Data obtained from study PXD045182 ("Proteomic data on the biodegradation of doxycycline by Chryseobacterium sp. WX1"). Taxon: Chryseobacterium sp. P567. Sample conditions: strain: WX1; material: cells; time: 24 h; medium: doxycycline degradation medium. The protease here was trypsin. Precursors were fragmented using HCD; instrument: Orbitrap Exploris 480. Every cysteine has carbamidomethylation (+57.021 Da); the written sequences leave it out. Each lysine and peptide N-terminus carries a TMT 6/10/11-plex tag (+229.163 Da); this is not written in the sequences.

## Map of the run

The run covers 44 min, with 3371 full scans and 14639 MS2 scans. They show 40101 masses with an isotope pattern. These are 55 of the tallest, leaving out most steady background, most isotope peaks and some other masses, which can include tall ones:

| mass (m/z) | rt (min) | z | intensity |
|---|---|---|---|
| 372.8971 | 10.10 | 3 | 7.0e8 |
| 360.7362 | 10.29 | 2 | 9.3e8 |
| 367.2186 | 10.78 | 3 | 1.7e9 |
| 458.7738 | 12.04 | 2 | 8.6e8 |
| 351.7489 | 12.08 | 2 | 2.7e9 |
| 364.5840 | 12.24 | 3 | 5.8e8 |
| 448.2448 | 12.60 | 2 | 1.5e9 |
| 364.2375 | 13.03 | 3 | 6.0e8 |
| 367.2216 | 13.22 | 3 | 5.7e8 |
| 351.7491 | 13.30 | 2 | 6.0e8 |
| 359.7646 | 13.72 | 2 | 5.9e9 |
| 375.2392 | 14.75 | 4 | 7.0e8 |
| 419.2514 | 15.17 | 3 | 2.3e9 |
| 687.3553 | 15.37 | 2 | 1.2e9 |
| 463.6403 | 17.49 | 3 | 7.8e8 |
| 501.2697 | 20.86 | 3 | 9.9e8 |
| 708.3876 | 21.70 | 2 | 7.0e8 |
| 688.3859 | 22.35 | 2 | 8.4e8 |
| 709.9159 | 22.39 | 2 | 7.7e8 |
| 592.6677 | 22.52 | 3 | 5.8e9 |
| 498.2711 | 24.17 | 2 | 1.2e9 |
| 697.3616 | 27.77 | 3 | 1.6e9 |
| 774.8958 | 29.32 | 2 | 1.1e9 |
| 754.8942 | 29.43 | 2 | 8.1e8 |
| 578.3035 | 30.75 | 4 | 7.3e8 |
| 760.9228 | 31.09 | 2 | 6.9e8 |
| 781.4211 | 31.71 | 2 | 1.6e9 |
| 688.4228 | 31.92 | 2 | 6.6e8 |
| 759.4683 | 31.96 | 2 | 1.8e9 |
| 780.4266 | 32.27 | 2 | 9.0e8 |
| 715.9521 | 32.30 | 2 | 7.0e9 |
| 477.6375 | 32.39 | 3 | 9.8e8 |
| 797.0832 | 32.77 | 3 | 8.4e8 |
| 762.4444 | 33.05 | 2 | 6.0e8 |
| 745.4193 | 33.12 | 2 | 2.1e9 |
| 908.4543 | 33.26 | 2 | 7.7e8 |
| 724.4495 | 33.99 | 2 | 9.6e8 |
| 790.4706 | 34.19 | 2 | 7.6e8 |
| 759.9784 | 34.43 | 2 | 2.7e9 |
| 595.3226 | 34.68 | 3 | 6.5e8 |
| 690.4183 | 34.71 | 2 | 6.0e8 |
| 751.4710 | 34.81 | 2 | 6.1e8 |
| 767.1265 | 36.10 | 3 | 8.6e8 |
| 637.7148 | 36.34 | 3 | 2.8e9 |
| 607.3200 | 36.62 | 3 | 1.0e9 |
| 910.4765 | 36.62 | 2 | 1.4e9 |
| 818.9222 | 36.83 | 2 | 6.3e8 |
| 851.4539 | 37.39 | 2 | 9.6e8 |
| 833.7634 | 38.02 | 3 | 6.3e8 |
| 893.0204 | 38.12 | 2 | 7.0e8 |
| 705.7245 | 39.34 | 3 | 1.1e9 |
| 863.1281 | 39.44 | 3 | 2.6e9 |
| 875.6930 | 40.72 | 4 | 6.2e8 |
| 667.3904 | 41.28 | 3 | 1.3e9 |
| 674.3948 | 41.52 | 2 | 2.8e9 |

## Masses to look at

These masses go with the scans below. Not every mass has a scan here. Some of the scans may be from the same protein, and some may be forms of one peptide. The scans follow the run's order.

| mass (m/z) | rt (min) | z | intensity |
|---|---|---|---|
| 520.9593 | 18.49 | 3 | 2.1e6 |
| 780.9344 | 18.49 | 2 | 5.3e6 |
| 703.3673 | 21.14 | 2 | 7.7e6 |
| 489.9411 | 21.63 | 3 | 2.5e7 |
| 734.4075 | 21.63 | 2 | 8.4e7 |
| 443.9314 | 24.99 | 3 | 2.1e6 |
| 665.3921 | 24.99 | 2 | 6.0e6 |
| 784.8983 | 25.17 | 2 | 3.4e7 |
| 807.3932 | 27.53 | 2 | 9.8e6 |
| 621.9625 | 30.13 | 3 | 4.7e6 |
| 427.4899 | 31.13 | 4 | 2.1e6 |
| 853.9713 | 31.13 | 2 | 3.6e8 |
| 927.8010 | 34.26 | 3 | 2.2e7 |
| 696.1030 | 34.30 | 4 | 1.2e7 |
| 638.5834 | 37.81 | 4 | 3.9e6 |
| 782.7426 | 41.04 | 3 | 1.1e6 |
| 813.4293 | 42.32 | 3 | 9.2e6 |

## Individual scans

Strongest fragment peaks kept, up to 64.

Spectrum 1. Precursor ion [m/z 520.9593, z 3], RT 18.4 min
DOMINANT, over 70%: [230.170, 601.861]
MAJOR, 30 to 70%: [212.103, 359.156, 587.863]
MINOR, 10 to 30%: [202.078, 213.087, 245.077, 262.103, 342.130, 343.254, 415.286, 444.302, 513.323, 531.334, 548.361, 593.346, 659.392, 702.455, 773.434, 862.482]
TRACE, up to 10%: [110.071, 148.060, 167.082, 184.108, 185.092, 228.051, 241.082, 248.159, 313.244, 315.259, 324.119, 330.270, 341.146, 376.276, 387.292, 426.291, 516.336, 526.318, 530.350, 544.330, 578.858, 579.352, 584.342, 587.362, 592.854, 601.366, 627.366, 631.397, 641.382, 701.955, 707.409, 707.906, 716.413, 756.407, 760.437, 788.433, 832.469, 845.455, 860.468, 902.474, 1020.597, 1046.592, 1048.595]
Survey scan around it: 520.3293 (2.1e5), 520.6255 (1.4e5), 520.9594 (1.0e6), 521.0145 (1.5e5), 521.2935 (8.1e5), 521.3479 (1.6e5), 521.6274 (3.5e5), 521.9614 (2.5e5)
Candidates:
#1 ITSQEGKPNE - high
From: Biopolymer transporter ExbD (EU348_01920, A0A411DHY3, Chryseobacterium indologenes)
Peak labels:
ion	m/z
y1	148.060
PN-28 internal	184.108
PN internal	212.103
tag ion	230.170
y2-17	245.077
y2	262.103
a1	315.259
y3-18	341.146
y3-17	342.130
b1	343.254
y3	359.156
GK-28 internal	387.292
GK internal	415.286
b2-18	426.291
b2	444.302
b3-18	513.323
EGK-18 internal	526.318
b3	531.334
EGK internal	544.330
b7-18^2+	592.854
b7-17^2+	593.346
b7^2+	601.861
a4	631.397
b4-18	641.382
b4	659.392
b9^2+	707.409
b9^2+ M+1	707.906
y4	716.413
y5-17	756.407
a5	760.437
y5	773.434
b5	788.433
b6	845.455
y6	902.474

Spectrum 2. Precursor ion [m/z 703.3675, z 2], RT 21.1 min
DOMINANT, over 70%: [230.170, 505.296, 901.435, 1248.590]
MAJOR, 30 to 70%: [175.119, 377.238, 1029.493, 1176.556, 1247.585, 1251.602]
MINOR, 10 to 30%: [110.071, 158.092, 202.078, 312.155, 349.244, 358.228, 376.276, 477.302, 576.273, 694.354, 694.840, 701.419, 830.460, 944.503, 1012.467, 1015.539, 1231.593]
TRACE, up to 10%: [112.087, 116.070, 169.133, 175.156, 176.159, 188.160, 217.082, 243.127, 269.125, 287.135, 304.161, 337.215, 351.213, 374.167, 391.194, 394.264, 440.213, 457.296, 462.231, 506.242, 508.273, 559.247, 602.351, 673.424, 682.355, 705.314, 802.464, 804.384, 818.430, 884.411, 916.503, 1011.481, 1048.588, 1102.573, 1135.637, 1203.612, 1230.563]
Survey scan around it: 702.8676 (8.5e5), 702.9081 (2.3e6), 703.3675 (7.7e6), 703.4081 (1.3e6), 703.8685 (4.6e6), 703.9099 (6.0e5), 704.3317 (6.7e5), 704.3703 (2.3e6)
Candidates:
#1 FQPVENASER - high
From: Biopolymer transporter ExbD (EU348_01920, A0A411DHY3, Chryseobacterium indologenes)
Peak labels:
ion	m/z
imm(R-17)	112.087
y1-17	158.092
y1	175.119
SE internal	217.082
tag ion	230.170
y2-17	287.135
y2	304.161
a1	349.244
y3-17	374.167
b1	377.238
y3	391.194
PVEN internal	440.213
y4	462.231
a2	477.302
b2	505.296
y9-18^2+	506.242
y5-17	559.247
y5	576.273
b3	602.351
a4	673.424
b4	701.419
y6	705.314
a5	802.464
y7	804.384
b5	830.460
y8-17	884.411
y8	901.435
a6	916.503
b6	944.503
y9-18	1011.481
y9-17	1012.467
b7	1015.539
y9	1029.493
b8	1102.573

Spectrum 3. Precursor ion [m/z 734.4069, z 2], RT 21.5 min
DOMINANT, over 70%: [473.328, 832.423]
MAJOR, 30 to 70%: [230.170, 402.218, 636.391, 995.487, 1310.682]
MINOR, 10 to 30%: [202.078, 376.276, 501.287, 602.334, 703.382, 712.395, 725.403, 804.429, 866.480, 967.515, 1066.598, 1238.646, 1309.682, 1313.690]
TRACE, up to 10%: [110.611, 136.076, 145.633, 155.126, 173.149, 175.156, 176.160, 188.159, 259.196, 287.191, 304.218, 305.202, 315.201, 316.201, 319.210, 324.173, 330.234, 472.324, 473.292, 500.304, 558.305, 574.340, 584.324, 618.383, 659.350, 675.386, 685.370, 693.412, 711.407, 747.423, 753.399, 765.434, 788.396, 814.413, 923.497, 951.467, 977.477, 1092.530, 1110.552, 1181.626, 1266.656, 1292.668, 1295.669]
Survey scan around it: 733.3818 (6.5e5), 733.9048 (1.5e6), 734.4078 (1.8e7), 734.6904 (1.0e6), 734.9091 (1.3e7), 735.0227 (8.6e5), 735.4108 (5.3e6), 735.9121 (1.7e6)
Candidates:
#1 GDVTTEYPK - high
From: Biopolymer transporter ExbD (EU348_01920, A0A411DHY3, Chryseobacterium indologenes)
Peak labels:
ion	m/z
imm(Y)	136.076
tag ion	230.170
a1	259.196
b1	287.191
y1	376.276
b2	402.218
a3	473.292
y2	473.328
b3	501.287
a4	574.340
b4-18	584.324
b4	602.334
y3-18	618.383
y3	636.391
a5	675.386
b5-18	685.370
b5	703.382
precursor-18^2+	725.403
y4-18	747.423
y4	765.434
a6	804.429
b6-18	814.413
b6	832.423
y5	866.480
b7-18	977.477
b7	995.487
y7	1066.598
b8	1092.530
y8	1181.626

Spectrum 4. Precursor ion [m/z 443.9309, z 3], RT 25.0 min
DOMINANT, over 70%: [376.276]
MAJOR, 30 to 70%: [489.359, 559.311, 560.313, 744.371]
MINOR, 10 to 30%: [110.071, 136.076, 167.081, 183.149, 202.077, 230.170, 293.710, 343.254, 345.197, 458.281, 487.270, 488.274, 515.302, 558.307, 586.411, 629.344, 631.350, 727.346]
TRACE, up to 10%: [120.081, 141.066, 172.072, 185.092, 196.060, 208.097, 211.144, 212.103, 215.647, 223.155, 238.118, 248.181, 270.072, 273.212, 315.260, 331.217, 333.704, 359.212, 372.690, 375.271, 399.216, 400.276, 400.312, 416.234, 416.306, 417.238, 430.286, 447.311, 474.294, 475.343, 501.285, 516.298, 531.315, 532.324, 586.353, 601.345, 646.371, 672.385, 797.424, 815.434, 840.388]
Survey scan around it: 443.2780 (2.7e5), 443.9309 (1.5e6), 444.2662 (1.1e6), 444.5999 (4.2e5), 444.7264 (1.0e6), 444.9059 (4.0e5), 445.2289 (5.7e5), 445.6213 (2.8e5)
Candidates:
#1 DIGNDPIK - high
From: DNA primase (dnaG, A0A411DQK6, Chryseobacterium indologenes)
Peak labels:
ion	m/z
GN internal	172.072
PI-28 internal	183.149
PI internal	211.144
tag ion	230.170
y3^2+	293.710
b1	345.197
y1	376.276
a2	430.286
b2	458.281
y2	489.359
b3	515.302
y3	586.411
b4	629.344
b5-17	727.346
b5	744.371

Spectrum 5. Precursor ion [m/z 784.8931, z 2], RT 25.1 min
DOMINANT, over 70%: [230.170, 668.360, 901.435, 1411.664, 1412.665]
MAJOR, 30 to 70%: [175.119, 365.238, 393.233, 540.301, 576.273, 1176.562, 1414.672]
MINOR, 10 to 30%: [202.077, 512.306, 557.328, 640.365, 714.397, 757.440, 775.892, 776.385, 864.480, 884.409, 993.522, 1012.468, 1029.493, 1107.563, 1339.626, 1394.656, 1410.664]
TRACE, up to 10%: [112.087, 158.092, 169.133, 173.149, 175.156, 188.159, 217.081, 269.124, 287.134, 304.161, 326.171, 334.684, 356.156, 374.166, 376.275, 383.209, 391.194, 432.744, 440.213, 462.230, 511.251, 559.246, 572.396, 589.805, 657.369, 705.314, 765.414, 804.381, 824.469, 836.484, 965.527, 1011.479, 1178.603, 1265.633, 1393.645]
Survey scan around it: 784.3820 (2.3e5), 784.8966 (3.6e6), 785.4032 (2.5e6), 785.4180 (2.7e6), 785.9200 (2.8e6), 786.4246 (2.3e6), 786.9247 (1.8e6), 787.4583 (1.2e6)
Relative to scan 2, the neutral mass is about 163.05 Da heavier. Shared peaks include that scan's y2, y3, y4, y5, y6, y7, y8 and y9. Shifted by that mass: scan 2's b1 to 540.301 (b2 here), b2 to 668.360 (b3 here), b3 to 765.414 (b4 here), b4 to 864.480 (b5 here), b5 to 993.522 (b6 here).
Candidates:
#1 YFQPVENASER - fairly high
From: Biopolymer transporter ExbD (EU348_01920, A0A411DHY3, Chryseobacterium indologenes)
Peak labels:
ion	m/z
imm(R-17)	112.087
y1-17	158.092
y1	175.119
SE internal	217.081
tag ion	230.170
y2-17	287.134
y2	304.161
PVE internal	326.171
a1	365.238
y3-17	374.166
y3	391.194
b1	393.233
PVEN internal	440.213
y4	462.230
PVENA internal	511.251
a2	512.306
b2	540.301
y5-17	559.246
y5	576.273
a3	640.365
b3	668.360
y6	705.314
b4	765.414
precursor-18^2+	775.892
precursor-17^2+	776.385
y7	804.381
a5	836.484
b5	864.480
y8-17	884.409
y8	901.435
a6	965.527
b6	993.522
y9-18	1011.479
y9-17	1012.468
y9	1029.493
b7	1107.563
y10	1176.562
b8	1178.603
b9	1265.633

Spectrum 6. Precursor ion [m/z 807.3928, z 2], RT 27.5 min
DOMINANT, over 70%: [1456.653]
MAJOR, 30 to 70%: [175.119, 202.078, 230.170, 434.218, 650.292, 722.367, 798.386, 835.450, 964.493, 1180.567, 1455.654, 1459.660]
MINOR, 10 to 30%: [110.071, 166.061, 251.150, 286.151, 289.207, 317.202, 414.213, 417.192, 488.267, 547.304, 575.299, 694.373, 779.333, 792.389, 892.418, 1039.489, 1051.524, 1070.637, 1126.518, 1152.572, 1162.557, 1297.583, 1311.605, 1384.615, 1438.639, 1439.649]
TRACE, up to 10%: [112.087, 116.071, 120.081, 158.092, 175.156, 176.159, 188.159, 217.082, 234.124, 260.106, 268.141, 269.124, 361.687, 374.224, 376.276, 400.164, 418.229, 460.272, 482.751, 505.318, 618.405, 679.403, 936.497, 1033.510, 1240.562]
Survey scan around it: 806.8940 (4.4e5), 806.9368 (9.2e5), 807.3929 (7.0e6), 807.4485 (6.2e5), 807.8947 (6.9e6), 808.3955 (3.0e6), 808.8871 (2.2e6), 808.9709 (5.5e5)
Candidates:
#1 SGNSFLESEMQR - high
From: Aminopeptidase (EU348_10080, A0A411DMC9, Chryseobacterium indologenes)
Peak labels:
ion	m/z
imm(R-17)	112.087
imm(F)	120.081
y1-17	158.092
y1	175.119
ES internal	217.082
tag ion	230.170
MQ internal	260.106
y2-17	286.151
a1	289.207
b1	317.202
b2	374.224
y3-17	417.192
y3	434.218
a3	460.272
b3	488.267
a4	547.304
b4	575.299
y5	650.292
a5	694.373
b5	722.367
y6	779.333
precursor-18^2+	798.386
b6	835.450
y7	892.418
a7	936.497
b7	964.493
b8-18	1033.510
y8	1039.489
b8	1051.524
y9	1126.518
a9	1152.572
b9-18	1162.557
b9	1180.567
y10	1240.562
y11	1297.583
b10	1311.605

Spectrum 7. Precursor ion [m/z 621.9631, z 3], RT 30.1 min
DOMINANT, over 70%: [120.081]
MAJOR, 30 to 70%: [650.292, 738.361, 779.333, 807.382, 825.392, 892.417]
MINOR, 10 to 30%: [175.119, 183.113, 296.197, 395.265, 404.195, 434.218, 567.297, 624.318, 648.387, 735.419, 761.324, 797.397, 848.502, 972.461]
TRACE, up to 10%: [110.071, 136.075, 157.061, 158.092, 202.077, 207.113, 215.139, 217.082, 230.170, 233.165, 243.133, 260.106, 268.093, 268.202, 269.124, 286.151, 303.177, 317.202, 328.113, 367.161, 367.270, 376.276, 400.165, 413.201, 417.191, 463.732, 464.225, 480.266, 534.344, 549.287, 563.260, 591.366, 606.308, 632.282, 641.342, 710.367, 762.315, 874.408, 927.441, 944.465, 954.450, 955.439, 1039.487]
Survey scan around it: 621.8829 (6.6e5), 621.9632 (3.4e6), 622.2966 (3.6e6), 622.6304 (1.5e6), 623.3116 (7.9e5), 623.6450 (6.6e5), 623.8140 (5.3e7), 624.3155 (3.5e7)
Relative to scan 6, the neutral mass is about 250.10 Da heavier. Recurring here: scan 6's b1, y1, y3, y5, y6, y7 and y8. Moved by the same mass: that scan's b2 to 624.318 (b4 here), b3 to 738.361 (b5 here), b4 to 825.392 (b6 here), b5 to 972.461 (b7 here).
Candidates:
#1 SYSGNSFLESEMQR - high
From: Aminopeptidase (EU348_10080, A0A411DMC9, Chryseobacterium indologenes)
Peak labels:
ion	m/z
imm(F)	120.081
imm(Y)	136.075
y1-17	158.092
y1	175.119
LE-28 internal	215.139
ES internal	217.082
tag ion	230.170
LE internal	243.133
MQ internal	260.106
y2-17	286.151
y2	303.177
b1	317.202
y3-17	417.191
y3	434.218
b2	480.266
b3-18	549.287
y4	563.260
b3	567.297
b4-18	606.308
b4	624.318
y5-18	632.282
y5	650.292
a5	710.367
b5	738.361
y6-18	761.324
y6-17	762.315
y6	779.333
a6	797.397
b6-18	807.382
b6	825.392
y7-18	874.408
y7	892.417
a7	944.465
b7-18	954.450
b7-17	955.439
b7	972.461
y8	1039.487

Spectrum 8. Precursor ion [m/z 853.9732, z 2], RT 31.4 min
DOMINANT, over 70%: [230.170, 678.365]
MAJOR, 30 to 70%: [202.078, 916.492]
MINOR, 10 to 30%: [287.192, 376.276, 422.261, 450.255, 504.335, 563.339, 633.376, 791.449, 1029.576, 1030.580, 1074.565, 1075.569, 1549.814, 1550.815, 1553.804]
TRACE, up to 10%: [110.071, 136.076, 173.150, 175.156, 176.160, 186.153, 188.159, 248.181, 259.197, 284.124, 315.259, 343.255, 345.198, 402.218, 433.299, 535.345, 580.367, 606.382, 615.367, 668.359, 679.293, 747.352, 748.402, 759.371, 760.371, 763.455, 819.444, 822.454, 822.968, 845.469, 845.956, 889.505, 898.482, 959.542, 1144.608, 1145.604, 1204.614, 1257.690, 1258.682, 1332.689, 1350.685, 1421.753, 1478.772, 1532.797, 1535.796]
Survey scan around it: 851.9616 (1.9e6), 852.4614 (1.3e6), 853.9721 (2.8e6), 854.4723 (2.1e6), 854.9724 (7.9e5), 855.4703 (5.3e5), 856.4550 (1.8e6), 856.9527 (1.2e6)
Candidates:
#1 GYLDLPADEQK - high
From: Biopolymer transporter ExbD (EU348_01920, A0A411DHY3, Chryseobacterium indologenes)
Peak labels:
ion	m/z
imm(Y)	136.076
tag ion	230.170
a1	259.197
PAD internal	284.124
b1	287.192
y1	376.276
a2	422.261
b2	450.255
y2	504.335
a3	535.345
b3	563.339
y3-18	615.367
y3	633.376
b4	678.365
y4	748.402
a5	763.455
b5	791.449
y5	819.444
y6-18	898.482
y6	916.492
b7	959.542
y7	1029.576
y7 M+1	1030.580
b8	1074.565
y8	1144.608
y8 M+1	1145.604
y9	1257.690

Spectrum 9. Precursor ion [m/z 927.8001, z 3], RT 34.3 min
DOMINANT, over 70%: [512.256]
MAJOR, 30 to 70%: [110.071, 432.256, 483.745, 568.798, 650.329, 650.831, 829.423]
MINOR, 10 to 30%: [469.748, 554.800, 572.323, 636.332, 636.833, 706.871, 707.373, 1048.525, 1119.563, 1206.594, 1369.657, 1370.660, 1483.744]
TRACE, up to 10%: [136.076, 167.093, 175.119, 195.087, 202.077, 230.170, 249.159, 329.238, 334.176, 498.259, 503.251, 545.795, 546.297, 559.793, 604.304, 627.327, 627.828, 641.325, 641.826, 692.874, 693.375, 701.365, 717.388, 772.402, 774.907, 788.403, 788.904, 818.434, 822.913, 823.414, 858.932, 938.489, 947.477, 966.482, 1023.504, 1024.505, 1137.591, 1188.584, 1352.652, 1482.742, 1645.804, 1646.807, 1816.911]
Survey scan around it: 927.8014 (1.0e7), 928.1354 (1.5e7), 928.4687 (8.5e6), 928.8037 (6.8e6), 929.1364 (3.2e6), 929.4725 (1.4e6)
Candidates:
#1 VQDEAGHGLYLYSATETLGDGSIR - high
From: 1,2-phenylacetyl-CoA epoxidase subunit A (EU348_20025, A0A411DSI6, Chryseobacterium indologenes)
Peak labels:
ion	m/z
imm(H)	110.071
imm(Y)	136.076
GH-28 internal	167.093
y1	175.119
GH internal	195.087
tag ion	230.170
b1	329.238
GLY internal	334.176
y4	432.256
b7^2+	483.745
b8-18^2+	503.251
b8^2+	512.256
b9-18^2+	559.793
b9^2+	568.798
b3	572.323
y6	604.304
b10-18^2+	641.325
b10-18^2+ M+1	641.826
b10^2+	650.329
b10^2+ M+1	650.831
b4	701.365
b11^2+	706.871
b11^2+ M+1	707.373
y7	717.388
b5	772.402
b12^2+	788.403
b12^2+ M+1	788.904
y8	818.434
b13-18^2+	822.913
b13-18^2+ M+1	823.414
b6	829.423
b14-17^2+	858.932
a7	938.489
y9	947.477
b7	966.482
b8	1023.504
b8 M+1	1024.505
y10	1048.525
y11	1119.563
y12-18	1188.584
y12	1206.594
y13	1369.657
y13 M+1	1370.660
y14	1482.742
y14 M+1	1483.744
y15	1645.804
y15 M+1	1646.807
b15-18	1816.911

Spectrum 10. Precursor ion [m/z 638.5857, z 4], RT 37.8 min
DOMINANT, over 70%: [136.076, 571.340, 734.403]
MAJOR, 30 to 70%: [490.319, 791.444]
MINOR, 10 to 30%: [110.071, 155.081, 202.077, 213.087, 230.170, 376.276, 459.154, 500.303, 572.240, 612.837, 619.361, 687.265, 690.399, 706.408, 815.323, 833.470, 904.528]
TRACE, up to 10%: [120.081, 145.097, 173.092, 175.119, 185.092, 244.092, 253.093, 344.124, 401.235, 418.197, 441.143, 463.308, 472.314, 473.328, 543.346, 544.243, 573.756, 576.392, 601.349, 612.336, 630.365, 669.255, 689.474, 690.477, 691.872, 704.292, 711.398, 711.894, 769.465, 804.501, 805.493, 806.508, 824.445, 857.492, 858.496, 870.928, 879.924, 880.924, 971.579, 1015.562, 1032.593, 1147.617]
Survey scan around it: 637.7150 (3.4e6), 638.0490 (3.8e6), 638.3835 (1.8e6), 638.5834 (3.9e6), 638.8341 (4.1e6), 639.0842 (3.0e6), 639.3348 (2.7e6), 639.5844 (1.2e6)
Candidates:
#1 NGVAYVPDMDLDQITAENK - high
From: Aminopeptidase (EU348_10080, A0A411DMC9, Chryseobacterium indologenes)
Peak labels:
ion	m/z
imm(Y)	136.076
TA-28 internal	145.097
TA-18 internal	155.081
TA internal	173.092
PD-28 internal	185.092
PD internal	213.087
tag ion	230.170
DQ internal	244.092
PDM internal	344.124
y1	376.276
b2	401.235
PDMD internal	459.154
y2	490.319
b3	500.303
a4	543.346
b4	571.340
PDMDL internal	572.240
y3-18	601.349
y3	619.361
PDMDLD internal	687.265
y4	690.399
a5	706.408
b5	734.403
y5	791.444
b6	833.470
y6	904.528
y7-17	1015.562
y7	1032.593
y8	1147.617
Probable co-eluting peptide: AVLESAGIHDILSK, charge 3, m/z 637.71; its peaks: y2 463.308, y3 576.392, y4 689.474, y5 804.501, b7 857.492

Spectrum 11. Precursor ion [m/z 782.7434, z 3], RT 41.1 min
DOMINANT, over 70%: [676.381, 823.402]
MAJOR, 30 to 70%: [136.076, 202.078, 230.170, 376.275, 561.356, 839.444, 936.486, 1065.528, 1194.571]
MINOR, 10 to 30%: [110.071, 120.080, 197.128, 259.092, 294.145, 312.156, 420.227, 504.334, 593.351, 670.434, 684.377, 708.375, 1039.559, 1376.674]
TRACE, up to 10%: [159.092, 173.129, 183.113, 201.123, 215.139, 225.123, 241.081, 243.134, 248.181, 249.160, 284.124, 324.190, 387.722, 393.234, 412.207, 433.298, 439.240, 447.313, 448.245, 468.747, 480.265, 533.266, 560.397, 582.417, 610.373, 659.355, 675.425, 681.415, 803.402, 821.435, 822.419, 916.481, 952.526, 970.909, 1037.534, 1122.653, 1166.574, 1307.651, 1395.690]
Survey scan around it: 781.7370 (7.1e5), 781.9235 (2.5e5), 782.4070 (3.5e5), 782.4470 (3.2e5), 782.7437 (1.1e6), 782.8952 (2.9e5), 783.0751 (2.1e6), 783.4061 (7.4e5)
Candidates:
#1 YSLDDLEEISLYN(deam)GQK - high
From: TonB-dependent receptor (EG352_16925, A0AAD0YXJ1, Chryseobacterium indologenes)
Peak labels:
ion	m/z
imm(Y)	136.076
SL-28 internal	173.129
SL-18 internal	183.113
SL internal	201.123
LE-28 internal	215.139
LE-18 internal	225.123
tag ion	230.170
EE-18 internal	241.081
LE internal	243.134
EE internal	259.092
y1	376.275
b1	393.234
y5^2+	420.227
b2	480.265
y2	504.334
y3	561.356
b3	593.351
y4-17	659.355
y4	676.381
b4	708.375
y5-17	822.419
b5	823.402
y5	839.444
b6	936.486
y6	952.526
a7	1037.534
y7	1039.559
b7	1065.528
a8	1166.574
b8	1194.571
b9	1307.651
b10-18	1376.674

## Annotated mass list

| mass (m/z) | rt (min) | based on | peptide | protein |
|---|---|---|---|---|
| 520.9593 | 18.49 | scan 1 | ITSQEGKPNE | Biopolymer transporter ExbD (A0A411DHY3) |
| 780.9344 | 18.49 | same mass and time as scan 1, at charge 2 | ITSQEGKPNE | Biopolymer transporter ExbD (A0A411DHY3) |
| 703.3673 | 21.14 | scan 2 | FQPVENASER | Biopolymer transporter ExbD (A0A411DHY3) |
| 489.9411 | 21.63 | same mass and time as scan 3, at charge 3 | GDVTTEYPK | Biopolymer transporter ExbD (A0A411DHY3) |
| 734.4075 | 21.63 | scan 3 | GDVTTEYPK | Biopolymer transporter ExbD (A0A411DHY3) |
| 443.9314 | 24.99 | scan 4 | DIGNDPIK | dnaG |
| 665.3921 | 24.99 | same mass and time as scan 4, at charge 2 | DIGNDPIK | dnaG |
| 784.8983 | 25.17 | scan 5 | YFQPVENASER | Biopolymer transporter ExbD (A0A411DHY3) |
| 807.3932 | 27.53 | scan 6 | SGNSFLESEMQR | Aminopeptidase (A0A411DMC9) |
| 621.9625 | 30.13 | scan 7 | SYSGNSFLESEMQR | Aminopeptidase (A0A411DMC9) |
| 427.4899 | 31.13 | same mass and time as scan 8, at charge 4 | GYLDLPADEQK | Biopolymer transporter ExbD (A0A411DHY3) |
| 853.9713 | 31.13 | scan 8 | GYLDLPADEQK | Biopolymer transporter ExbD (A0A411DHY3) |
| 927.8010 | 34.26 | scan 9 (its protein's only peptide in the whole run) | VQDEAGHGLYLYSATETLGDGSIR | 1,2-phenylacetyl-CoA epoxidase subunit A (A0A411DSI6) (rests on one peptide) |
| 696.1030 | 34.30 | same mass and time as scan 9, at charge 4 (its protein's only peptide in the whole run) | VQDEAGHGLYLYSATETLGDGSIR | 1,2-phenylacetyl-CoA epoxidase subunit A (A0A411DSI6) (rests on one peptide) |
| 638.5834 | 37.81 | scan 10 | NGVAYVPDMDLDQITAENK | Aminopeptidase (A0A411DMC9) |
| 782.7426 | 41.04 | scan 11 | YSLDDLEEISLYN(deam)GQK | TonB-dependent receptor (A0AAD0YXJ1) |
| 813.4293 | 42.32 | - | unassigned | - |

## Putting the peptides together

- Scans 1, 2, 3, 5 and 8: 5 peptides of Biopolymer transporter ExbD (EU348_01920, A0A411DHY3, Chryseobacterium indologenes). These scans cover residues 71-81, 119-129, 166-174 and 193-202 of its 202 residues.
- Scans 6, 7 and 10: 3 peptides of Aminopeptidase (EU348_10080, A0A411DMC9, Chryseobacterium indologenes). These scans cover residues 63-76 and 281-299 of its 400 residues.